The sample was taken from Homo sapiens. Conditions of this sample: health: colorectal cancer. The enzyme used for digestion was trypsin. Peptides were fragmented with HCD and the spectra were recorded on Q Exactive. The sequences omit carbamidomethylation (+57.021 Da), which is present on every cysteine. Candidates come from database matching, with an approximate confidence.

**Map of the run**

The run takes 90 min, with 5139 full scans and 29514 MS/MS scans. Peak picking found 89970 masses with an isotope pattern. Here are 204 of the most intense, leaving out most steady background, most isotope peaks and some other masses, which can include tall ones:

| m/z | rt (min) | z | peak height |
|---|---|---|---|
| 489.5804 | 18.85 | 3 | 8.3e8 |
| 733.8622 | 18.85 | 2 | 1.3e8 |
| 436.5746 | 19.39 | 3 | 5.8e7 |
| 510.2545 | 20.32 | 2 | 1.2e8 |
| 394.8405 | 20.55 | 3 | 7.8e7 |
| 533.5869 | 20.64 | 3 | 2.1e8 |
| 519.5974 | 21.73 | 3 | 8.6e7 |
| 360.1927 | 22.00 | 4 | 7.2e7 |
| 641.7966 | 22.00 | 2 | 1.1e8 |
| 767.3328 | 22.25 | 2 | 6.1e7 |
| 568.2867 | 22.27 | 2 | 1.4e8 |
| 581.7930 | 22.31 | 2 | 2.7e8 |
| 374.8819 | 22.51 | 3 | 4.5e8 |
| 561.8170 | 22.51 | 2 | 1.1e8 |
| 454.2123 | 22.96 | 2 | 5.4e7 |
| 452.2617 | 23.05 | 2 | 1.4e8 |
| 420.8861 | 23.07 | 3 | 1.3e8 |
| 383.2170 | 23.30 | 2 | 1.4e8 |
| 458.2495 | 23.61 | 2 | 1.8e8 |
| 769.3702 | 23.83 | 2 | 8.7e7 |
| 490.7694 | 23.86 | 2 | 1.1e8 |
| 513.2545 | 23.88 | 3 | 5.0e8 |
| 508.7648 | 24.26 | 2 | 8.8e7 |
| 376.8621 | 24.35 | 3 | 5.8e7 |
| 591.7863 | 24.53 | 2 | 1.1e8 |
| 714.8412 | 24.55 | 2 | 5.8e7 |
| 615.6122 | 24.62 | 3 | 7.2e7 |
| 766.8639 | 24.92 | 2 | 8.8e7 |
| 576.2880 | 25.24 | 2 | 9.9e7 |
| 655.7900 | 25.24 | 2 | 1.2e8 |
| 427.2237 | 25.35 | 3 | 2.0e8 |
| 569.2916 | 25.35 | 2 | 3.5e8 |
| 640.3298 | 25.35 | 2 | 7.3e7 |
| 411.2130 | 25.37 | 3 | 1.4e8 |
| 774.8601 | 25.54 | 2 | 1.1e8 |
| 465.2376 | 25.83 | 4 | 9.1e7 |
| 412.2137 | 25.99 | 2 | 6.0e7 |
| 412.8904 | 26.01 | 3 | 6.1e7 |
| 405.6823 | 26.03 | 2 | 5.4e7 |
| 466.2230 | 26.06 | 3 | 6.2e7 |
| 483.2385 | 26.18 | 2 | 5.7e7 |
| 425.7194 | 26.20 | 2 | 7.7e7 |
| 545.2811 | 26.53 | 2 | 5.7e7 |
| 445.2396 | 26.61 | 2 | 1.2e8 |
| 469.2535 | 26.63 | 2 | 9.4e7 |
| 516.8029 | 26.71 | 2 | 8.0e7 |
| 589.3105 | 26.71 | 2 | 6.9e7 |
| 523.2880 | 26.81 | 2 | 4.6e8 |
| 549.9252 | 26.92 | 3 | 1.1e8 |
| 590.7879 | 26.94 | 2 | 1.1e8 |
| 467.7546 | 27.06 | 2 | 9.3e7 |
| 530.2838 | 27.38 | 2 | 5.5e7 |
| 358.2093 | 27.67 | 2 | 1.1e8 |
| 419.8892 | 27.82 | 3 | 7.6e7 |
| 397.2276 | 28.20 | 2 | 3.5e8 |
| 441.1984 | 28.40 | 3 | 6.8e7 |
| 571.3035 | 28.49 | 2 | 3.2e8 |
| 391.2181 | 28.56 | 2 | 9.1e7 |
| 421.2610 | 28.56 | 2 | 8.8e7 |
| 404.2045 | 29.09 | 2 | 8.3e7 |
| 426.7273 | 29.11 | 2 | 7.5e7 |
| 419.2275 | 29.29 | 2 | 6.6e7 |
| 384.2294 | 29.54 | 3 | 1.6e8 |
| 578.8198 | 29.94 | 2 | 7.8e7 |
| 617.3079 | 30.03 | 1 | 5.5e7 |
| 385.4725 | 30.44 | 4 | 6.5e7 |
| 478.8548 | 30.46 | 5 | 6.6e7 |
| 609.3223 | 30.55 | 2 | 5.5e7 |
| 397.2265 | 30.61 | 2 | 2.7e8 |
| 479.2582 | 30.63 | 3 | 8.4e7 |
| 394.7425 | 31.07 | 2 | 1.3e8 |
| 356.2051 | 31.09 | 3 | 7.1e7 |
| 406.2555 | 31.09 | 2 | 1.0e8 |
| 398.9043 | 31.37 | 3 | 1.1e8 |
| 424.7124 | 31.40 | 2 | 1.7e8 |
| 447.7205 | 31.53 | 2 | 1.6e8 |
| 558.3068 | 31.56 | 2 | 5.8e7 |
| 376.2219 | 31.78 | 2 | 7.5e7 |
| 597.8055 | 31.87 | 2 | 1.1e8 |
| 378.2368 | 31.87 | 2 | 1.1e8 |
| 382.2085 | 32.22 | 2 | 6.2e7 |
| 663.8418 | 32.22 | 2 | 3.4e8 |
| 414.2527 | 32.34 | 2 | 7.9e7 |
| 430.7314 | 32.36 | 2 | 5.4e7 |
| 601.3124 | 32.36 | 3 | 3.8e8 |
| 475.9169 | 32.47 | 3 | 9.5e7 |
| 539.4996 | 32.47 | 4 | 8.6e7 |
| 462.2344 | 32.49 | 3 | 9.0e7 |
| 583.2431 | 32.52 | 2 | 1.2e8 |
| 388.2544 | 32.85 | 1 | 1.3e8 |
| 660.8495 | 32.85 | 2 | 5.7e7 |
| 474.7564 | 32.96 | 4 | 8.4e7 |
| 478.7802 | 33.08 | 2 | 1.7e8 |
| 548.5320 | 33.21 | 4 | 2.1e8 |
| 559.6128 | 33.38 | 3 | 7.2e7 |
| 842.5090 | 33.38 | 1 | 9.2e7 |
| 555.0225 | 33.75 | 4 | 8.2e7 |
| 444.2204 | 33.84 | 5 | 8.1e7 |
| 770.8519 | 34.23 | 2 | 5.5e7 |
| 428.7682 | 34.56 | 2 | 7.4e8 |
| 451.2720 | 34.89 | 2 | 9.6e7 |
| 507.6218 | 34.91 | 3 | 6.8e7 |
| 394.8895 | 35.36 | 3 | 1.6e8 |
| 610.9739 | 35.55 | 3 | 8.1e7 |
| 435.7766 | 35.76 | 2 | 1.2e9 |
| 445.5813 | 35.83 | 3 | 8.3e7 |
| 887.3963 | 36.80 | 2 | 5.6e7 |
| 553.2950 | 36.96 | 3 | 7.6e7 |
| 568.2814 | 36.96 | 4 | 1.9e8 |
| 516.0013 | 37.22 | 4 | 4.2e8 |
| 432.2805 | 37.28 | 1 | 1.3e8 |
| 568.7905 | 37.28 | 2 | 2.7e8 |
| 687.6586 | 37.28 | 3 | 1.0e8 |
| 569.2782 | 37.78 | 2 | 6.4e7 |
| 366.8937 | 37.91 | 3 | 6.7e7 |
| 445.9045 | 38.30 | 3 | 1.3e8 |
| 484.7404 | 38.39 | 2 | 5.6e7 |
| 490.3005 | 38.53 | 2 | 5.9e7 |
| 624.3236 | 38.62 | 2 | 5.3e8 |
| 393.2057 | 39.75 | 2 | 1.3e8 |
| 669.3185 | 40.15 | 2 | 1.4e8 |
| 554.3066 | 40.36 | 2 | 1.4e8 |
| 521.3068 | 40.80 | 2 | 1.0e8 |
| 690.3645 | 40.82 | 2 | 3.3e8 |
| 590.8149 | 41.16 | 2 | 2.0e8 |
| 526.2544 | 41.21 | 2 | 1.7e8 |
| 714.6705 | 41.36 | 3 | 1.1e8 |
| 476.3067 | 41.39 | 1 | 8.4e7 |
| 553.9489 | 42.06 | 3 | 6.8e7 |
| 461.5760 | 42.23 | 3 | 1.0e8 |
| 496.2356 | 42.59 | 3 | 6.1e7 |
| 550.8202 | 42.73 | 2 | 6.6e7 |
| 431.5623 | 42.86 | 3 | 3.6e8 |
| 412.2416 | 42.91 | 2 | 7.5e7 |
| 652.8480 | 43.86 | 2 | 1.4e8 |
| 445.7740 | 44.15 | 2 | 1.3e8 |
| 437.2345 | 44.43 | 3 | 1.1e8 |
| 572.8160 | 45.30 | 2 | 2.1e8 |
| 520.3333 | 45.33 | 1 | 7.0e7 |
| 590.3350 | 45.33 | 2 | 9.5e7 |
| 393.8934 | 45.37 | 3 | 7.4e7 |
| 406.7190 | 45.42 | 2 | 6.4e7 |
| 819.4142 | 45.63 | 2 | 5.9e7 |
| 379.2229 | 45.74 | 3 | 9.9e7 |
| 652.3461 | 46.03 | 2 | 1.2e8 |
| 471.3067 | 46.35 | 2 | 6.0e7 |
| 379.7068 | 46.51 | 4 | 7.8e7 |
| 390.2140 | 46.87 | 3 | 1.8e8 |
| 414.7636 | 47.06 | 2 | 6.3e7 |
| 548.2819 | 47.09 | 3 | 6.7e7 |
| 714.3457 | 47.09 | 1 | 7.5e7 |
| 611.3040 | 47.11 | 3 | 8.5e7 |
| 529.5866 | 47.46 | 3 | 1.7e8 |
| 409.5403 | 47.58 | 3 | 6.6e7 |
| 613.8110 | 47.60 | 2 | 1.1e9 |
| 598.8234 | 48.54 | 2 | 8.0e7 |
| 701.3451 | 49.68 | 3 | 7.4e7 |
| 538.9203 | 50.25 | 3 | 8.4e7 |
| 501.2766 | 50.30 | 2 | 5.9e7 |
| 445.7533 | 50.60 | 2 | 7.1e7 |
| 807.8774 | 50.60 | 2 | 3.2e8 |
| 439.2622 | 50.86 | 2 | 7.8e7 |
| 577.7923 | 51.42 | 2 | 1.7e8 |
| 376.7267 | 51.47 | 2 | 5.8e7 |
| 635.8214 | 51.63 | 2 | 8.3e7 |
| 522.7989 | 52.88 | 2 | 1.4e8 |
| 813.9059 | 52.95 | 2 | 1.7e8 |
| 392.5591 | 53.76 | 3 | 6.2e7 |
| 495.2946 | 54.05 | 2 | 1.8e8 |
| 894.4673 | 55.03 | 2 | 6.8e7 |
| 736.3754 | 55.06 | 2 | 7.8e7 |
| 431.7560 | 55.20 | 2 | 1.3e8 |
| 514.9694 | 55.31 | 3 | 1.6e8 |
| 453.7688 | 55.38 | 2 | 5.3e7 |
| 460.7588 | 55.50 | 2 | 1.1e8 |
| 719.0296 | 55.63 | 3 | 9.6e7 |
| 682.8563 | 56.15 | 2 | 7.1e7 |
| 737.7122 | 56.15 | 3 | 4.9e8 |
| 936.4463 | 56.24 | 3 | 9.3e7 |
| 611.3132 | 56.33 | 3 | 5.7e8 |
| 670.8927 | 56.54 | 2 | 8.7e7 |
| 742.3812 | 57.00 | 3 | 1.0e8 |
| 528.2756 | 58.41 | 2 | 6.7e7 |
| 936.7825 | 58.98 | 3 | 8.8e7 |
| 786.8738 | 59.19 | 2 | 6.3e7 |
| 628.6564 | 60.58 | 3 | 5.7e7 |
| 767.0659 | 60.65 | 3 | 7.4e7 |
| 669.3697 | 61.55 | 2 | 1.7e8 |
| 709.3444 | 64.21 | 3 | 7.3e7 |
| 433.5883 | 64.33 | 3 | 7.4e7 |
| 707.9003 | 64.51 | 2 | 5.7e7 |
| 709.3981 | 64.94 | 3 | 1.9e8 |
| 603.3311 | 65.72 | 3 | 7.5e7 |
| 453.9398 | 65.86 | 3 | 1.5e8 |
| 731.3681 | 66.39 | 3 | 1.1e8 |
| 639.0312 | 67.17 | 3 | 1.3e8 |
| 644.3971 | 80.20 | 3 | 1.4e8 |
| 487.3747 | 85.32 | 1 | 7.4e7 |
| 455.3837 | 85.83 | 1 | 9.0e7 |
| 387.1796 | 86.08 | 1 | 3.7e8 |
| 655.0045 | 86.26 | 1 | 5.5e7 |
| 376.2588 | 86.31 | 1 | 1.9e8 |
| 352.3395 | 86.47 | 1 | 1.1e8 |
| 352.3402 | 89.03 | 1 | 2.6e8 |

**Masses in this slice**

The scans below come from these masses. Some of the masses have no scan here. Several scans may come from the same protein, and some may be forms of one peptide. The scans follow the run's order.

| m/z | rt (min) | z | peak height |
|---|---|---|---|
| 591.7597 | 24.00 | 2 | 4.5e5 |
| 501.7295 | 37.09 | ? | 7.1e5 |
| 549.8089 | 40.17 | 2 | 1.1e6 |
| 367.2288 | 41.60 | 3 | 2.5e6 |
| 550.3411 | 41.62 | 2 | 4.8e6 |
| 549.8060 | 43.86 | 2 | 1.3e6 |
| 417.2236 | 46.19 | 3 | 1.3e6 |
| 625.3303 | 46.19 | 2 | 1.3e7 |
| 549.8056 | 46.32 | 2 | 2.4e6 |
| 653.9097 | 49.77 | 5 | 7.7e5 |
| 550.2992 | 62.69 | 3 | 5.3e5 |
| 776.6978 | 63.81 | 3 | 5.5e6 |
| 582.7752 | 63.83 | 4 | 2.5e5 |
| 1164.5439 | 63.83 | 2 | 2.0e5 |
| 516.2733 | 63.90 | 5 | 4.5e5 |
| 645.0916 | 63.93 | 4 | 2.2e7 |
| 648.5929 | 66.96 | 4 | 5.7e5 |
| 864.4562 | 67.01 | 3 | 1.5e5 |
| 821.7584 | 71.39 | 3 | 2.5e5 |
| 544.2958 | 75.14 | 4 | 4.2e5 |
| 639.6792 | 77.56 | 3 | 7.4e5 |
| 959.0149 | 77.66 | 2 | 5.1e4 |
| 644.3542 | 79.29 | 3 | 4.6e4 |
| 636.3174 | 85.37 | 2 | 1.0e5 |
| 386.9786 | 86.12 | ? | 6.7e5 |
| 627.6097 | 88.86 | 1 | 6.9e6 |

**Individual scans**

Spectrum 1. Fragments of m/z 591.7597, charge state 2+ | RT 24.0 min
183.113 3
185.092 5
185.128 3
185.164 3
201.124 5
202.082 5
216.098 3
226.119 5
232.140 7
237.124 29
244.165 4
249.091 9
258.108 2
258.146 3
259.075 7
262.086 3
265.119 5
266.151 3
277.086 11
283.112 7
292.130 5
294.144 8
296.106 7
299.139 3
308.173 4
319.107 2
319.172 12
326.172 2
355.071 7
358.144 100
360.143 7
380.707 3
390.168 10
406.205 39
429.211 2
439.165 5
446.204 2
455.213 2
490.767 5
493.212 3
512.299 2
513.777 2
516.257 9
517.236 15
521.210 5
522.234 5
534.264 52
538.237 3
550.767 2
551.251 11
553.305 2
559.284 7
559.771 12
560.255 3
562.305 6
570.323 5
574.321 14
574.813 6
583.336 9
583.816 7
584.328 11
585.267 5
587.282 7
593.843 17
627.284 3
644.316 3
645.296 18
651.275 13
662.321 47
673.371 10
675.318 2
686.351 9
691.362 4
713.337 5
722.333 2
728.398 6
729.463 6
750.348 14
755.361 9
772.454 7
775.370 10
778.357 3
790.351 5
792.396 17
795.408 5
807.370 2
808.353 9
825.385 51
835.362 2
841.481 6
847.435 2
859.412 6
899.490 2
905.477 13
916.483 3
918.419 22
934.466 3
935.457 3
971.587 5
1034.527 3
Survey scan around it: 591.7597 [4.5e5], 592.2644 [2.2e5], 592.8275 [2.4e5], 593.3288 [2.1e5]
Plausible peptides:
1. (pyro)-QVM(ox)YQQSSGR, probable, 90%
Peaks accounted for:
ion	m/z
y2	232.140
y3	319.172
y4	406.205
y5	534.264
y6	662.321
y7	825.385
b3	358.144
b4	521.210
y5-H2O	516.257
y5-NH3	517.236
y6-H2O	644.316
y6-NH3	645.296
y7-H2O	807.370
y7-NH3	808.353
b3-CH4SO	294.144
b5-CH4SO	585.267
a2	183.113
a4	493.212
int. QS	216.098
int. YQ	292.130
int. M(ox)YQ	439.165
int. VM(ox)YQ	538.237

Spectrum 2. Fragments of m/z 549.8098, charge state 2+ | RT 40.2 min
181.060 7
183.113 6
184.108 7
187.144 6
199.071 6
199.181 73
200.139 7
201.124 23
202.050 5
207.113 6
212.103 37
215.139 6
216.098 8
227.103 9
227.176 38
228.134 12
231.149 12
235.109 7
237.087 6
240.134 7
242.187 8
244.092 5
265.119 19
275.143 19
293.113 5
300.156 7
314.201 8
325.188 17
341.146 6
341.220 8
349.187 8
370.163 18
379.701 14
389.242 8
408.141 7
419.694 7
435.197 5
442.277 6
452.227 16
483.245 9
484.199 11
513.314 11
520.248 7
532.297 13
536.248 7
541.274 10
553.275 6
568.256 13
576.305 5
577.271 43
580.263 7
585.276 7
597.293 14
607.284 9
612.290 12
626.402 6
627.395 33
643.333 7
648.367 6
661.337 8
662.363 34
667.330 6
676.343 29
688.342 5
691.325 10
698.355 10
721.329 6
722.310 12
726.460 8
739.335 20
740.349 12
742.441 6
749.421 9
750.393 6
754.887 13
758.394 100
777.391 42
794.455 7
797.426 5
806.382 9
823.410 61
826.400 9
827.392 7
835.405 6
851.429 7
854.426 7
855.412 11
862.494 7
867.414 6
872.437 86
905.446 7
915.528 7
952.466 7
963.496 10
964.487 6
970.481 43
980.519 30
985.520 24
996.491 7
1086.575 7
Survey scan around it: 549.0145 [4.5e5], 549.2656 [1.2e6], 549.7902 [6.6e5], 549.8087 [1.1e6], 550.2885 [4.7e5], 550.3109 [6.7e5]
Plausible peptides:
1. ILNPEE(me)IEK, likely, 75%
2. ILNPEEIE(me)K, unlikely, 10%
Peaks accounted for, taking the likeliest candidate:
ion	m/z
y3	389.242
y4	532.297
y5	661.337
y6	758.394
y6++	379.701
y7	872.437
y8	985.520
b2	227.176
b3	341.220
y5-H2O	643.333
y7-H2O	854.426
y7-NH3	855.412
a2	199.181
int. LNP	325.188
int. NPE	341.146
int. PEE(me)	370.163
int. PEE(me)I	483.245
int. PEE(me)IE	612.290

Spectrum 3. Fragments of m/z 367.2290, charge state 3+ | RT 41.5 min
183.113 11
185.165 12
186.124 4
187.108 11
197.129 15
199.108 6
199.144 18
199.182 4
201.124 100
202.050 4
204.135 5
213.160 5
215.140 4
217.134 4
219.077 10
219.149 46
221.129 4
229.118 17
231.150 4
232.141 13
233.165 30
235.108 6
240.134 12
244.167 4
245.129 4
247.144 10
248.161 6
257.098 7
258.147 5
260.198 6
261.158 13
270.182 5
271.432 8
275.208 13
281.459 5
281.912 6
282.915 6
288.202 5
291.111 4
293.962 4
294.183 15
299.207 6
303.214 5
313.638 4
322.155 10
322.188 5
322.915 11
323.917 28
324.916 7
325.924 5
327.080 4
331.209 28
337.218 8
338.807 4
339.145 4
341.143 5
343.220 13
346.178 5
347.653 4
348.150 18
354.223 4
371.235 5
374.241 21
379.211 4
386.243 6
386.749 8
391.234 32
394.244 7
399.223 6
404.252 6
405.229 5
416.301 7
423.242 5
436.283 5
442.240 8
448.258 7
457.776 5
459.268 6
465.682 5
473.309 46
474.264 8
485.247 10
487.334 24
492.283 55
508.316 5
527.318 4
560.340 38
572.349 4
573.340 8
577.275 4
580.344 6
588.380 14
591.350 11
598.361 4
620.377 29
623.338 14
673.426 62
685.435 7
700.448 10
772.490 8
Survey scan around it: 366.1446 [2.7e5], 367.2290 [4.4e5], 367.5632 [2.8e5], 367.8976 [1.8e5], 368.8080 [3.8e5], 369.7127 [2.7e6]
Plausible peptides:
1. DIVVLGVEKK, confident, 99%
Peaks accounted for:
ion	m/z
y2	275.208
y3	404.252
y5	560.340
y6	673.426
y6++	337.218
y7	772.490
y7++	386.749
y8++	436.283
b2	229.118
y3-H2O	386.243
a2	201.124
int. VLG	270.182
int. LGVE	399.223

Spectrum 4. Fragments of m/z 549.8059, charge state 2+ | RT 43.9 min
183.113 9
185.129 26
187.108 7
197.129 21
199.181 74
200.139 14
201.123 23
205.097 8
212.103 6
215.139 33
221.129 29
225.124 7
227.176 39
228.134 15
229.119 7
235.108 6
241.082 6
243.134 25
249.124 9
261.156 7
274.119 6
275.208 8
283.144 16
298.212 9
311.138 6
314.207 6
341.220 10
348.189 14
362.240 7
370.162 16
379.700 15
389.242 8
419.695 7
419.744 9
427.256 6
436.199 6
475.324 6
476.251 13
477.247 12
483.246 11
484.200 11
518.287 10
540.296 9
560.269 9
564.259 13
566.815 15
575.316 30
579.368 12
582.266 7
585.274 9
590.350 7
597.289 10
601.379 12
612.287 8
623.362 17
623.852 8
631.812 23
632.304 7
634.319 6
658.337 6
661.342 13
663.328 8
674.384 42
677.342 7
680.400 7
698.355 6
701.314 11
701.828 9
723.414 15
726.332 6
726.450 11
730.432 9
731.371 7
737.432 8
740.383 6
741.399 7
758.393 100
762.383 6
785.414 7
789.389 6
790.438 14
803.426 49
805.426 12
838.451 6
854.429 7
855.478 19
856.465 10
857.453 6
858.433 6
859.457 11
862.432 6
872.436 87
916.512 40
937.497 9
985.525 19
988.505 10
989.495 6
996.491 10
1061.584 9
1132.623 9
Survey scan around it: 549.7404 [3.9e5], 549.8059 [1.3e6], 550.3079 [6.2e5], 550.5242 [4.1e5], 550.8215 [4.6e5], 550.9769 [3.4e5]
Plausible peptides:
1. ILNPE(me)EIEK, likely, 75%
2. ILNPEE(me)IEK, unlikely, 10%
Peaks accounted for, taking the likeliest candidate:
ion	m/z
y3	389.242
y4	518.287
y5	661.342
y6	758.393
y6++	379.700
y7	872.436
y8	985.525
b2	227.176
b3	341.220
y6-H2O	740.383
y7-H2O	854.429
a2	199.181
int. PE(me)E	370.162
int. PE(me)EI	483.246
int. PE(me)EIE	612.287

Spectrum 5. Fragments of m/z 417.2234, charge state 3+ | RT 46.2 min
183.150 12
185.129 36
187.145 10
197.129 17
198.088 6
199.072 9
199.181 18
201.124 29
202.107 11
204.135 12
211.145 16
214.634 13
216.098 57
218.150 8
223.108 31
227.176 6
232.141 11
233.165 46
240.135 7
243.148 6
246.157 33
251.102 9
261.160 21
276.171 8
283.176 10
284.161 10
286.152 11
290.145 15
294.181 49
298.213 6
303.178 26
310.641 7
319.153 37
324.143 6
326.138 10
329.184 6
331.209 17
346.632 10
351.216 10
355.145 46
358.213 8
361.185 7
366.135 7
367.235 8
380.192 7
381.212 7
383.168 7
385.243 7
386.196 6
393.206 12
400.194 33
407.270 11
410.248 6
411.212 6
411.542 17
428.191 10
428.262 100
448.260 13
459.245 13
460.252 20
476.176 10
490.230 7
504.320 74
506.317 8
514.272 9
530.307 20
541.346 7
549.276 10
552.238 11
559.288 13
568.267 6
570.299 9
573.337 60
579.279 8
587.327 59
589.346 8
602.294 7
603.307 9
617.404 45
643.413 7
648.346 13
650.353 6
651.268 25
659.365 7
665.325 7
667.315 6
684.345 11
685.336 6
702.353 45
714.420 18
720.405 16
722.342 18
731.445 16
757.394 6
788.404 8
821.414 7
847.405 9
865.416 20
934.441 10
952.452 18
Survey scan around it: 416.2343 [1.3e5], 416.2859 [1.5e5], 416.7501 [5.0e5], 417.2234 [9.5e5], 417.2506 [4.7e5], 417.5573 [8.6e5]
Plausible peptides:
1. ALLSYDGLNQR, confident, 99%
Peaks accounted for:
ion	m/z
y2	303.178
y4	530.307
y5	587.327
y6	702.353
y7	865.416
y8	952.452
b2	185.129
b3	298.213
b4	385.243
y2-NH3	286.152
y3-NH3	400.194
y5-NH3	570.299
y6-H2O	684.345
y7-H2O	847.405
y8-H2O	934.441
b4-H2O	367.235
Apparently also in the isolation window: TNLPIFK (2+, m/z 416.75): b2 216.098, y2 294.181, b3 329.184, y4 504.320, y5 617.404, y6 731.445

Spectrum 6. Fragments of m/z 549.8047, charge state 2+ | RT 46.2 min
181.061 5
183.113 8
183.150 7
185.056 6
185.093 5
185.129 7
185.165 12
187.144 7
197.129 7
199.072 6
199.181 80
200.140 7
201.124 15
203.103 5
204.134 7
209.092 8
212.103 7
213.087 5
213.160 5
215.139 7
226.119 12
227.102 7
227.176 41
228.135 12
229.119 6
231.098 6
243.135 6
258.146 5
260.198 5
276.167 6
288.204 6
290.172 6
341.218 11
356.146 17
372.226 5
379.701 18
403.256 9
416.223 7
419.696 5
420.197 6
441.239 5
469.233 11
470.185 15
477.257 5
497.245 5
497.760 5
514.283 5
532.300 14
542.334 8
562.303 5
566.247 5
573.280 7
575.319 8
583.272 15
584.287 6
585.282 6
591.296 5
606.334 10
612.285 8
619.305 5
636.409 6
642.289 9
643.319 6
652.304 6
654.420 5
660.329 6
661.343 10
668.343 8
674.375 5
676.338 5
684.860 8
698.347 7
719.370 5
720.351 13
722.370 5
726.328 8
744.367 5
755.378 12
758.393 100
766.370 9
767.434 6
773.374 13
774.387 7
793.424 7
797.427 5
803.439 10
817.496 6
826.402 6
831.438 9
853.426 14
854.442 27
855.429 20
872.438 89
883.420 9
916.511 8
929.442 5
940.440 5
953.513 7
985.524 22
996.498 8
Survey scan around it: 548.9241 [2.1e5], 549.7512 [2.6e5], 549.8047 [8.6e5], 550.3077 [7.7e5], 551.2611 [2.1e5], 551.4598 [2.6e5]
Plausible peptides:
1. ILNPEEIE(me)K, likely, 80%
2. ILNPEE(me)IEK, unlikely, 5%
Peaks accounted for, taking the likeliest candidate:
ion	m/z
y2	290.172
y3	403.256
y4	532.300
y5	661.343
y6	758.393
y6++	379.701
y7	872.438
y8	985.524
b2	227.176
b3	341.218
y4-H2O	514.283
a2	199.181
int. LN-CO	200.140
int. PE-H2O	209.092
int. NP	212.103
int. EI-CO	215.139
int. PE	227.102
int. LN	228.135
int. EI	243.135
int. PEE	356.146
int. PEEI	469.233
int. NPEE	470.185
int. PEEIE(me)	612.285

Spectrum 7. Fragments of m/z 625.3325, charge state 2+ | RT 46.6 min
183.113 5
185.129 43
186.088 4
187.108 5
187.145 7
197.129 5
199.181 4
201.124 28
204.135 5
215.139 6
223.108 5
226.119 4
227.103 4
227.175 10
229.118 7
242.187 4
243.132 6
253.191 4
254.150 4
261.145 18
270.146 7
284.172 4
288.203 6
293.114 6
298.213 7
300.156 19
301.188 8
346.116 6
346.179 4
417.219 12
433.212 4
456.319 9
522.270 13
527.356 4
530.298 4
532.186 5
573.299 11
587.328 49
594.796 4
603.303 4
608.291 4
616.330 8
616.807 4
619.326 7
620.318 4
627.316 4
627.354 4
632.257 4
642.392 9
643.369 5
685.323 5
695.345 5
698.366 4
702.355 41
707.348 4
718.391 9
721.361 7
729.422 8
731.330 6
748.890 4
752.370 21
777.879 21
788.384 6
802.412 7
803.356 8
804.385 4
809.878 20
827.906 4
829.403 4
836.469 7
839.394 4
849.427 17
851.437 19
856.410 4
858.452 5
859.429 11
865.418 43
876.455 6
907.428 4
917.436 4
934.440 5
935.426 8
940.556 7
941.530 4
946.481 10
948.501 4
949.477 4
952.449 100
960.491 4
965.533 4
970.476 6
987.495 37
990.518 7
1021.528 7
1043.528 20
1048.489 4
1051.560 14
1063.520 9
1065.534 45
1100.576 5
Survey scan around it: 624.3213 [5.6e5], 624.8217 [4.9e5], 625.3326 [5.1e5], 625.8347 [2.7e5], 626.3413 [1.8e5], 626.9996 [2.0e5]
Same neutral mass as scan 5, in a different charge state and at about the same time. Shared peaks include scan 5's b2, b3, y5, y6, y7 and y8.
Plausible peptides:
1. ALLSYDGLNQR, confident, 99%
Peaks accounted for:
ion	m/z
y3	417.219
y5	587.328
y6	702.355
y7	865.418
y7++	433.212
y8	952.449
y9	1065.534
b2	185.129
b3	298.213
y6-NH3	685.323
y8-H2O	934.440
y8-NH3	935.426
parent-H2O++	616.330
Apparently also in the isolation window: KITIADCGQLE (2+, m/z 624.32): b2 242.187, y2 261.145, b4 456.319, b5 527.356, b7 802.412, b8 859.429, b9 987.495, b10 1100.576

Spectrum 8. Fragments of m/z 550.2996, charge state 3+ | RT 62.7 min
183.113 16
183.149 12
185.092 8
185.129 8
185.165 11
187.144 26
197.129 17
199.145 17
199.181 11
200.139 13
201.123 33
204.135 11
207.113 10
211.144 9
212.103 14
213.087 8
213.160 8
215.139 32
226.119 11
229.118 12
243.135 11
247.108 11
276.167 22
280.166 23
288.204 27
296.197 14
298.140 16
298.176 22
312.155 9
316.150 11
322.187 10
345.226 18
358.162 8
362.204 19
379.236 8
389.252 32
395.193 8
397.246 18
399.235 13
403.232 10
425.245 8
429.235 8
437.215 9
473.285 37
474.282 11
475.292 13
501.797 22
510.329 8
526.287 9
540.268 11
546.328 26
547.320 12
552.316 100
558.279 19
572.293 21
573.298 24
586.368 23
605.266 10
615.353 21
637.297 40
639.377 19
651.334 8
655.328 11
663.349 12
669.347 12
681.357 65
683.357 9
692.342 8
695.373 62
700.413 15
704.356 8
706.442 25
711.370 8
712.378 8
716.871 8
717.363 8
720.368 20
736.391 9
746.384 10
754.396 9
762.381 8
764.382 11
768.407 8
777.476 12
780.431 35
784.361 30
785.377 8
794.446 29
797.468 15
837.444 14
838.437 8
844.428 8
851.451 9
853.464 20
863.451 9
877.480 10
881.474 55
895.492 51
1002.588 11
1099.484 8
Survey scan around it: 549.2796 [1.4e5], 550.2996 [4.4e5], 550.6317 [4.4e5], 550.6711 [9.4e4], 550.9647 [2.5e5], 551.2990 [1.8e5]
Plausible peptides:
1. LTVE(me)DPVTVEYITR, possible, 40%
2. LTVED(me)PVTVEYITR, unlikely, 10%
3. LTVEDPVTVE(me)YITR, unlikely, 10%
Peaks accounted for, taking the likeliest candidate:
ion	m/z
y2	276.167
y3	389.252
y4	552.316
y5	681.357
y6	780.431
y7	881.474
b2	215.139
b5	572.293
b6	669.347
y5-H2O	663.349
b2-H2O	197.129
b3-H2O	296.197
b6-H2O	651.334
b8-H2O	851.451
a2	187.144
int. PVT-H2O	280.166
int. PVT	298.176
int. DPV	312.155
int. VE(me)D	358.162
int. PVTV	397.246
int. VTVE	429.235
int. PVTVE	526.287

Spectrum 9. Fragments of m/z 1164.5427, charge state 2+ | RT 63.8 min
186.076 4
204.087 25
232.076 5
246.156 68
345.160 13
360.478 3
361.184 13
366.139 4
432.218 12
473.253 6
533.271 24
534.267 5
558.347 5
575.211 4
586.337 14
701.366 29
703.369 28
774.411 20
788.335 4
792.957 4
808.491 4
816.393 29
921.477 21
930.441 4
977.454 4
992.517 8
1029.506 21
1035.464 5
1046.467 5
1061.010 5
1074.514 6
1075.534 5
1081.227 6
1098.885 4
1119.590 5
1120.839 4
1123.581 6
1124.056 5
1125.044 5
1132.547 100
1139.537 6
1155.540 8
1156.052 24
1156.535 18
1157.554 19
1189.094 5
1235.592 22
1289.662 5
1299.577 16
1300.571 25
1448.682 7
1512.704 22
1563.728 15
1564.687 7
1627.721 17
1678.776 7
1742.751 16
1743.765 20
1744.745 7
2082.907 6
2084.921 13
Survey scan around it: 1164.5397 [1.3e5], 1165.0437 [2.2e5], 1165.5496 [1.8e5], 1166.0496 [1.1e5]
Plausible peptides:
1. KICALDDNVCM(ox)AFAGLTADAR, confident, 99%
Peaks accounted for:
ion	m/z
y2	246.156
y3	361.184
y4	432.218
y5	533.271
y7	703.369
y8	774.411
y9	921.477
y10	992.517
y11	1139.537
y12	1299.577
y14	1512.704
y15	1627.721
y16	1742.751
b4	473.253
b5	586.337
b6	701.366
b7	816.393
b8	930.441
b9	1029.506
b19	2082.907
y12-CH4SO	1235.592
y15-CH4SO	1563.728
a5	558.347
parent-CH4SO++	1132.547
parent-H2O++	1155.540
int. CA	232.076
int. ICA	345.160
y12 isotope	1300.571
y16 isotope	1743.765

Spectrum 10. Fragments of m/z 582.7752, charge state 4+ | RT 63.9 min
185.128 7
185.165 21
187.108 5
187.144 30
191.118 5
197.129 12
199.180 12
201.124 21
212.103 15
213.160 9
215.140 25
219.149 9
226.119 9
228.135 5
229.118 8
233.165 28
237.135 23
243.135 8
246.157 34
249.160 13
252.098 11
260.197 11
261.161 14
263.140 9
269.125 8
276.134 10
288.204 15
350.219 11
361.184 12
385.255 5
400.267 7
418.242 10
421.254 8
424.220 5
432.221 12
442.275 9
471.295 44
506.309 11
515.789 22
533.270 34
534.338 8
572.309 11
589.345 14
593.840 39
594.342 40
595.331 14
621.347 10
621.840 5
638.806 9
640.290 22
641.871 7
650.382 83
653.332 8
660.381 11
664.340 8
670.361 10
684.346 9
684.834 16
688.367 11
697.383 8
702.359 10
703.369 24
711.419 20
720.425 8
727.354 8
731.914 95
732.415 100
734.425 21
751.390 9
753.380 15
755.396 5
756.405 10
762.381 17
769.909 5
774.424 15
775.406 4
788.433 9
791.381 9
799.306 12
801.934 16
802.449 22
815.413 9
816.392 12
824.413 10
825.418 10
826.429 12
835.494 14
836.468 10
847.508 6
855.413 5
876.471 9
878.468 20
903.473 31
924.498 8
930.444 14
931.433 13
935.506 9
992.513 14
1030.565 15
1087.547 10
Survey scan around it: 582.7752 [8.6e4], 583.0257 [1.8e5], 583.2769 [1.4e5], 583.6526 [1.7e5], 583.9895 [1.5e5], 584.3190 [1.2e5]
Same neutral mass as scan 9, in a different charge state and at about the same time. The peaks in common include scan 9's b7, b8, y2, y3, y4, y5, y7 and y10.
Plausible peptides:
1. KICALDDNVCM(ox)AFAGLTADAR, probable, 90%
Peaks accounted for:
ion	m/z
y2	246.157
y3	361.184
y4	432.221
y5	533.270
y7	703.369
y10	992.513
b7	816.392
b8	930.444
y8-H2O	756.405
y9-H2O	903.473
b6-NH3	684.346

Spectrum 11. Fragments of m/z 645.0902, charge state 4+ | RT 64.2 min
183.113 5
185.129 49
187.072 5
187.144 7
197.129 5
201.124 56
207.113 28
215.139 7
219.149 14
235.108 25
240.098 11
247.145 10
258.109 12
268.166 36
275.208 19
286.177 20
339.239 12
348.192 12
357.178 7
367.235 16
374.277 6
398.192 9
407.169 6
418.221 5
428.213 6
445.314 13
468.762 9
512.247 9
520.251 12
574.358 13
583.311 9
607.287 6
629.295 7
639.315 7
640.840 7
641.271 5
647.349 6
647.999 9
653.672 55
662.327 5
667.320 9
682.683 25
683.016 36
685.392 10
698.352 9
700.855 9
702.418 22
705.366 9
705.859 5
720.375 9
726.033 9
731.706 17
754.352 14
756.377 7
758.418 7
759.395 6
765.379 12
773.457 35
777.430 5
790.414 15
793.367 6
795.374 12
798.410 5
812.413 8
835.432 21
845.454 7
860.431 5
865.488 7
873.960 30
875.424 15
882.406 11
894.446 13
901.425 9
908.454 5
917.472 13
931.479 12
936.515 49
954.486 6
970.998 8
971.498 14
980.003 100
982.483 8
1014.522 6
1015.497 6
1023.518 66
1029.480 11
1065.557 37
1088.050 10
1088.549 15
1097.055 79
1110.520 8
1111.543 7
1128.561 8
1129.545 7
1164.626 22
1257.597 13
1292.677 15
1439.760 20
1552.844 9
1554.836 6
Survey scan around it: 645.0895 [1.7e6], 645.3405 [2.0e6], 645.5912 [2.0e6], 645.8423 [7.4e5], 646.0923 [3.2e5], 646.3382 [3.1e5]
Plausible peptides:
1. AITVFSPDGHLFQVEYAQEAVKK, confident, 99%
Peaks accounted for:
ion	m/z
y2	275.208
y3	374.277
y4	445.314
y5	574.358
y6	702.418
y7	773.457
y8	936.515
y8++	468.762
y9	1065.557
y10	1164.626
y11	1292.677
y12	1439.760
y12++	720.375
y13	1552.844
y14++	845.454
y15++	873.960
y16++	931.479
y17++	980.003
y17+++	653.672
y18++	1023.518
y18+++	682.683
y19++	1097.055
y19+++	731.706
y21+++	798.410
b2	185.129
b3	286.177
y6-NH3	685.392
y17-H2O++	970.998
y17-NH3++	971.498
y18-H2O++	1014.522
y19-H2O++	1088.050
y19-NH3++	1088.549
b3-H2O	268.166
b4-H2O	367.235
b13-H2O++	698.352
b15-H2O++	812.413
b16-NH3++	894.446
parent-NH3++++	640.840
int. TV-H2O	183.113
int. IT-CO	187.144
int. IT-H2O	197.129
int. TV	201.124
int. FS-CO	207.113
int. IT	215.139
int. VF-CO	219.149
int. FS	235.108
int. QE-H2O	240.098
int. VF	247.145
int. QE	258.109
int. TVF	348.192
int. QVE	357.178
int. PDGH	407.169
int. QEAV	428.213
int. PDGHL	520.251
int. PDGHLF	667.320
y18+++ isotope	683.016

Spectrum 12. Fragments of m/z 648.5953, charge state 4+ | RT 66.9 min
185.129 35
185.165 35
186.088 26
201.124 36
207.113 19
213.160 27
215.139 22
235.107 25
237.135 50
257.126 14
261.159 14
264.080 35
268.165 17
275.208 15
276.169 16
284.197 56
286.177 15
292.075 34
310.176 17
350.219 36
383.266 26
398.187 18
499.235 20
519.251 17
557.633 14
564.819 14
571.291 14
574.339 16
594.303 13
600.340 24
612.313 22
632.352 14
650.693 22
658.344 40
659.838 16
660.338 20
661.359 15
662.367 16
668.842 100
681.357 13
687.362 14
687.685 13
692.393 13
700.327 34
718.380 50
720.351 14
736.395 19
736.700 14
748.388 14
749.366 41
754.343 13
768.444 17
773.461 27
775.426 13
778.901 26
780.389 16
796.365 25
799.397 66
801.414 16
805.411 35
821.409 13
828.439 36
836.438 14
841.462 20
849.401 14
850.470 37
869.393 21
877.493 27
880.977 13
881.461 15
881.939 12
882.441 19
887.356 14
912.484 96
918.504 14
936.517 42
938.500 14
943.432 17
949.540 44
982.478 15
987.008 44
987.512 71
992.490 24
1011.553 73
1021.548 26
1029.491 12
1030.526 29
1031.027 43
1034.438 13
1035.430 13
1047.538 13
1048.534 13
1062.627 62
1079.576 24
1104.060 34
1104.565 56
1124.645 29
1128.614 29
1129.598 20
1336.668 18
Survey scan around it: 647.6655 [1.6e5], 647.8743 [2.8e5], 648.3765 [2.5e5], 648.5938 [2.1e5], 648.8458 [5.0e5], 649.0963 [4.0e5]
Compared with scan 11, this peptide measures about 14.02 Da heavier. Shared peaks include that scan's b2, b3, y2, y7 and y8. Moved by the same mass, divided by the ion's charge: scan 11's y9 to 1079.576, y15++ to 880.977, y17++ to 987.008, y17+++ to 658.344, y18++ to 1030.526.
Plausible peptides:
1. AITVFSPDGHLFQVE(me)YAQEAVKK, probable, 85%
Peaks accounted for:
ion	m/z
y2	275.208
y7	773.461
y8	936.517
y9	1079.576
y15++	880.977
y17++	987.008
y17+++	658.344
y18++	1030.526
y18+++	687.362
y19++	1104.060
b2	185.129
b3	286.177
b15++	828.439
y8-H2O	918.504
y12-H2O++	718.380
y13-NH3++	775.426
b3-H2O	268.165
b14-NH3++	748.388
y17++ isotope	987.512
y18++ isotope	1031.027
y19++ isotope	1104.565

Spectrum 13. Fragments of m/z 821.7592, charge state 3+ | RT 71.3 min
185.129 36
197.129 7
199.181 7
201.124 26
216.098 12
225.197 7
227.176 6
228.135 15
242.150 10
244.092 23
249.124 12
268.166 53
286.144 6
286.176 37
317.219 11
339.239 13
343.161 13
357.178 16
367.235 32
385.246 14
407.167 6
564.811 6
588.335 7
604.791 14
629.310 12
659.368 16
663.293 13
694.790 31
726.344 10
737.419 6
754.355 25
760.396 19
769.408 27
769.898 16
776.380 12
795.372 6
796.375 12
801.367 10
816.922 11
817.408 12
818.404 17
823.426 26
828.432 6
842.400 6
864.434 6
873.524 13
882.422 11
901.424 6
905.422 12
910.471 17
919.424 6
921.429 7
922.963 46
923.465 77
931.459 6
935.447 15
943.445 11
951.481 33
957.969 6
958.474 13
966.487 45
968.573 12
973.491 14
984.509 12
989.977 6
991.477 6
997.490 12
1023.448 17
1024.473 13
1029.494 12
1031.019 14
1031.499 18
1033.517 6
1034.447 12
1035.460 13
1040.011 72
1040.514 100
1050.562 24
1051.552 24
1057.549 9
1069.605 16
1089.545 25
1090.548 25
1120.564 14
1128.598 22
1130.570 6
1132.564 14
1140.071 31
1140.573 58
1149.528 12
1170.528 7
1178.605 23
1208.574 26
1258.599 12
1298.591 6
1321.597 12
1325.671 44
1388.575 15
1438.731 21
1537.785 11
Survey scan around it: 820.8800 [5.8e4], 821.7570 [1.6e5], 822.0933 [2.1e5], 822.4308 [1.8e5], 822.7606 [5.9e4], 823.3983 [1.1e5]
Compared with scan 12, the neutral mass is about 128.10 Da lighter. Recurring here: scan 12's b2 and b3. Moved by the same mass, divided by the ion's charge: that scan's y9 to 951.481 (y8 here), y15++ to 816.922 (y14++ here), y17++ to 922.963 (y16++ here), y18++ to 966.487 (y17++ here), y19++ to 1040.011 (y18++ here).
Plausible peptides:
1. AITVFSPDGHLFQVEYAQE(me)AVK, probable, 85%
Peaks accounted for:
ion	m/z
y3	317.219
y5	588.335
y6	659.368
y8	951.481
y10	1178.605
y11	1325.671
y14++	816.922
y16++	922.963
y17++	966.487
y18++	1040.011
y19++	1089.545
y20++	1140.071
b2	185.129
b3	286.176
b4	385.246
y9-NH3	1033.517
y17-NH3++	957.969
y18-H2O++	1031.019
y18-NH3++	1031.499
b3-H2O	268.166
b4-H2O	367.235
int. AQE(me)	343.161
int. QVE	357.178
int. PDGH	407.167
y16++ isotope	923.465
y17-NH3++ isotope	958.474
y18++ isotope	1040.514
y20++ isotope	1140.573

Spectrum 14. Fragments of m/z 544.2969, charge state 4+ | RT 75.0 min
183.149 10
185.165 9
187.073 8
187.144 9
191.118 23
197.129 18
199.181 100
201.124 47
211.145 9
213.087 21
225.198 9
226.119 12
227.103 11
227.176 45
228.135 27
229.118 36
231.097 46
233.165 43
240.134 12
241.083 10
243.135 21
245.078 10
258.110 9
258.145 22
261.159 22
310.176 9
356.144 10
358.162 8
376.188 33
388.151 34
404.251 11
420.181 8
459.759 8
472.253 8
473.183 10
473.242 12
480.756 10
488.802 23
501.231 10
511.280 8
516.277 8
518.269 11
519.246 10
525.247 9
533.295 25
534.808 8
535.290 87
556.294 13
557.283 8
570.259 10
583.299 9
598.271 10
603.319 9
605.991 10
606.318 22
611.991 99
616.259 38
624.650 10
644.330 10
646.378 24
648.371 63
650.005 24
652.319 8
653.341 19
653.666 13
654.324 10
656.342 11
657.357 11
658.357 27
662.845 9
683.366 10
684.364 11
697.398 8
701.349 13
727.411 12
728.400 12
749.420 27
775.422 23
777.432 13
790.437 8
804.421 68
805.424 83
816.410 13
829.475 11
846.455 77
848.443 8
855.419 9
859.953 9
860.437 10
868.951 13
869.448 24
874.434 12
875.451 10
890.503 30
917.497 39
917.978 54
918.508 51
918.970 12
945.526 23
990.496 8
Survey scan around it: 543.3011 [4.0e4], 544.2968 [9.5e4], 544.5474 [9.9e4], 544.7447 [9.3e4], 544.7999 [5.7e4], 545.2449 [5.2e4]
Plausible peptides:
1. ILNPEEIEKYVAEIEKEK, confident, 99%
Peaks accounted for:
ion	m/z
y3	404.251
y4	533.295
y5	646.378
y6	775.422
y7	846.455
y8	945.526
y11++	683.366
y13++	804.421
y14++	868.951
y15+++	611.991
y16+++	650.005
b2	227.176
y2-H2O	258.145
y14-H2O++	859.953
y14-NH3++	860.437
b10-H2O++	606.318
b11-NH3++	656.342
a2	199.181
int. PEE	356.144
int. PEEIE	598.271
y14++ isotope	869.448

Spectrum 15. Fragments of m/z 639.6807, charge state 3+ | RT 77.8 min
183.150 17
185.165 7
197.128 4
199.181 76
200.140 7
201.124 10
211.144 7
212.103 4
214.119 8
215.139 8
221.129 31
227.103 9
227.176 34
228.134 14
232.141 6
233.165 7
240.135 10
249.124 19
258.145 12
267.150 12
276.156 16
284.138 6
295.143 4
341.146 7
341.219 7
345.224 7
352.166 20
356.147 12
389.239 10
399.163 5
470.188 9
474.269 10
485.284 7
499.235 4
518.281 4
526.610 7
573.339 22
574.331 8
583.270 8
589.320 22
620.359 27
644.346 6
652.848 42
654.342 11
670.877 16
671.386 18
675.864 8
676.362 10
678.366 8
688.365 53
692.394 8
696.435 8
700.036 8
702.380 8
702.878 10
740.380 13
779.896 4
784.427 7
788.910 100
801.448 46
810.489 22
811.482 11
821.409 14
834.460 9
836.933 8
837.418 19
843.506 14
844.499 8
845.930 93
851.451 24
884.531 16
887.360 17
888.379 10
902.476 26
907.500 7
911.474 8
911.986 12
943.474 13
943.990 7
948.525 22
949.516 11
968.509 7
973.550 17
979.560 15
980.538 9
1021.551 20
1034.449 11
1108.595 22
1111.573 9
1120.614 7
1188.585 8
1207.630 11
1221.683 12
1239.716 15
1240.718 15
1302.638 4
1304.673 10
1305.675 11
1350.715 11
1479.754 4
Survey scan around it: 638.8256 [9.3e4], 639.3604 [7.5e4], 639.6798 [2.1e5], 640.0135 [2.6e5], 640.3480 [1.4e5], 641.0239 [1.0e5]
Against scan 14, the neutral mass is about 257.14 Da lighter. Shared peaks include that scan's b2. Moved by the same mass, divided by the ion's charge: scan 14's y4 to 276.156 (y2 here), y5 to 389.239 (y3 here), y6 to 518.281 (y4 here), y7 to 589.320 (y5 here), y13++ to 675.864 (y11++ here).
Plausible peptides:
1. ILNPEEIEKYVAEIEK, confident, 99%
Peaks accounted for:
ion	m/z
y2	276.156
y3	389.239
y4	518.281
y5	589.320
y7	851.451
y9	1108.595
y10	1221.683
y11	1350.715
y11++	675.864
y12	1479.754
y12++	740.380
y13++	788.910
y14++	845.930
y15++	902.476
b2	227.176
b3	341.219
y2-H2O	258.145
y13-H2O++	779.896
y14-H2O++	836.933
y14-NH3++	837.418
a2	199.181
int. NPE	341.146
int. PEE	356.147
int. NPEE	470.188
y11++ isotope	676.362

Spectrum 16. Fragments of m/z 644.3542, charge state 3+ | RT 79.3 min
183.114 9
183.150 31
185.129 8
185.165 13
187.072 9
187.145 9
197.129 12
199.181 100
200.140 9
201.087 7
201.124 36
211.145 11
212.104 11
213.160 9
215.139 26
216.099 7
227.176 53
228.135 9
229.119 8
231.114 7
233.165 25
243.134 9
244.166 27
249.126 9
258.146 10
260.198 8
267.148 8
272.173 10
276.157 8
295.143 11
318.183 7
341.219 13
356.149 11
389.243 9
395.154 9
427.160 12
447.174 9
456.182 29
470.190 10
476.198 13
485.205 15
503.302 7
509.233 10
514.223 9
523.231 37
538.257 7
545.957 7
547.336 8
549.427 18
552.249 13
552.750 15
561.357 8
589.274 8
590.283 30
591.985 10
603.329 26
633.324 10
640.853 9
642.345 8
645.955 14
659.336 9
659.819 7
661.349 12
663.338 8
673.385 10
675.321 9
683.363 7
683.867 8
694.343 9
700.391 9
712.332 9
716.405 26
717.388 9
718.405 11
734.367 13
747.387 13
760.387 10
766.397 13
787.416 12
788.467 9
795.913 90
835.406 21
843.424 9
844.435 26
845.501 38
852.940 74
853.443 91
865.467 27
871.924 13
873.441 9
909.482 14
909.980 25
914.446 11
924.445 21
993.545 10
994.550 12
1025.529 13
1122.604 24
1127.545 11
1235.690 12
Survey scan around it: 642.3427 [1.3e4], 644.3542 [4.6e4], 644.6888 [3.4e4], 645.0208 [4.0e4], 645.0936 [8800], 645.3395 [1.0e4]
Compared with scan 15, the neutral mass is about 14.02 Da heavier. Recurring here: scan 15's b2, b3, y2 and y3. Moved by the same mass, divided by the ion's charge: scan 15's y5 to 603.329, y7 to 865.467, y9 to 1122.604, y10 to 1235.690, y12++ to 747.387.
Plausible peptides:
1. ILNPEEIEKYVAE(me)IEK, probable, 85%
Peaks accounted for:
ion	m/z
y2	276.157
y3	389.243
y5	603.329
y7	865.467
y8	993.545
y9	1122.604
y10	1235.690
y12++	747.387
y13++	795.913
y14++	852.940
y15++	909.482
b2	227.176
b3	341.219
y2-H2O	258.146
y13-NH3++	787.416
y14-NH3++	844.435
a2	199.181
int. PEE	356.149
int. NPEE	470.190
y14++ isotope	853.443
y15++ isotope	909.980
y8 isotope	994.550

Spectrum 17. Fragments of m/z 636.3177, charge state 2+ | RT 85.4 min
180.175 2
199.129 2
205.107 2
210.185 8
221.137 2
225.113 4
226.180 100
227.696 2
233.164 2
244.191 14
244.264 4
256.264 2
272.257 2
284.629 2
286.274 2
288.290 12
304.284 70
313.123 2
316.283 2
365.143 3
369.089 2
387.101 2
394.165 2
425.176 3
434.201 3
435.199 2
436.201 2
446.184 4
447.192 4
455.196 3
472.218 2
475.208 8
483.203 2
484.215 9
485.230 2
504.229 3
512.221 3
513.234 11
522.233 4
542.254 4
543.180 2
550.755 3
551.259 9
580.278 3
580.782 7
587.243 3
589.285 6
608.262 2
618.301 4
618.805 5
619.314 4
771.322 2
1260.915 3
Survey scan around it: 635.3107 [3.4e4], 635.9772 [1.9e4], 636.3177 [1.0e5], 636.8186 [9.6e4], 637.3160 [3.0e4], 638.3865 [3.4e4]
Plausible peptides: unassigned

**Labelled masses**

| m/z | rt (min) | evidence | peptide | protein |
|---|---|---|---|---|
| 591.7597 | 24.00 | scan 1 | (pyro)-QVM(ox)YQQSSGR | EPDR1 |
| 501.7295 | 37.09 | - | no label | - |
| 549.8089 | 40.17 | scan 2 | ILNPEE(me)IEK (site uncertain) | PSMA7 |
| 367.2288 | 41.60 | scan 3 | DIVVLGVEKK | PSMA7 |
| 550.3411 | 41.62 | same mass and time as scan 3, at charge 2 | DIVVLGVEKK | PSMA7 |
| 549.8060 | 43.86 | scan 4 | ILNPE(me)EIEK (site uncertain) | PSMA7 |
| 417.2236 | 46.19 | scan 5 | ALLSYDGLNQR | EPDR1 |
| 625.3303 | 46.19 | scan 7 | ALLSYDGLNQR | EPDR1 |
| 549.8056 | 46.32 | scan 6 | ILNPEEIE(me)K (site uncertain) | PSMA7 |
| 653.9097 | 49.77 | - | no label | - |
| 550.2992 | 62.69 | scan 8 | LTVE(me)DPVTVEYITR (only a guess) | PSMA7 (or a close relative), if the peptide is right |
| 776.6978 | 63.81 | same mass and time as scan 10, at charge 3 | KICALDDNVCM(ox)AFAGLTADAR | PSMA7 |
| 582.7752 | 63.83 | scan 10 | KICALDDNVCM(ox)AFAGLTADAR | PSMA7 |
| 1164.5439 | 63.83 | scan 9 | KICALDDNVCM(ox)AFAGLTADAR | PSMA7 |
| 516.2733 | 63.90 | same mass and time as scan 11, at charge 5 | AITVFSPDGHLFQVEYAQEAVKK | PSMA7 (or a close relative) |
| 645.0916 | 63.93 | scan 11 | AITVFSPDGHLFQVEYAQEAVKK | PSMA7 (or a close relative) |
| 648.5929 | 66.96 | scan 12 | AITVFSPDGHLFQVE(me)YAQEAVKK | PSMA7 (or a close relative) |
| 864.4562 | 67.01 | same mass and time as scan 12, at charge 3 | AITVFSPDGHLFQVE(me)YAQEAVKK | PSMA7 (or a close relative) |
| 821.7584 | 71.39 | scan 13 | AITVFSPDGHLFQVEYAQE(me)AVK | PSMA7 (or a close relative) |
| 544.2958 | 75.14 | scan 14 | ILNPEEIEKYVAEIEKEK | PSMA7 |
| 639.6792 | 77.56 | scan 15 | ILNPEEIEKYVAEIEK | PSMA7 |
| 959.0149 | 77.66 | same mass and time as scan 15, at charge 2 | ILNPEEIEKYVAEIEK | PSMA7 |
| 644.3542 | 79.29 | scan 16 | ILNPEEIEKYVAE(me)IEK | PSMA7 |
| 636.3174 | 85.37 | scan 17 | no label | - |
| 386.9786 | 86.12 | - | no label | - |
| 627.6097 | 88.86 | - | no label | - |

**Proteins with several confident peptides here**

- Scans 1, 5 and 7: 2 peptides of Mammalian ependymin-related protein 1 (EPDR1, Q9UM22). These scans cover residues 52-61 and 65-75 of its 224 residues.
- Scans 2, 3, 4, 6, 9, 10, 11, 12, 13, 14, 15 and 16: 7 peptides of Proteasome subunit alpha type-7 (PSMA7, O14818). These scans cover residues 6-28, 39-48, 61-81 and 219-236 of its 248 residues. 2 of the peptides could also come from a close relative. Scan 8 may belong here too.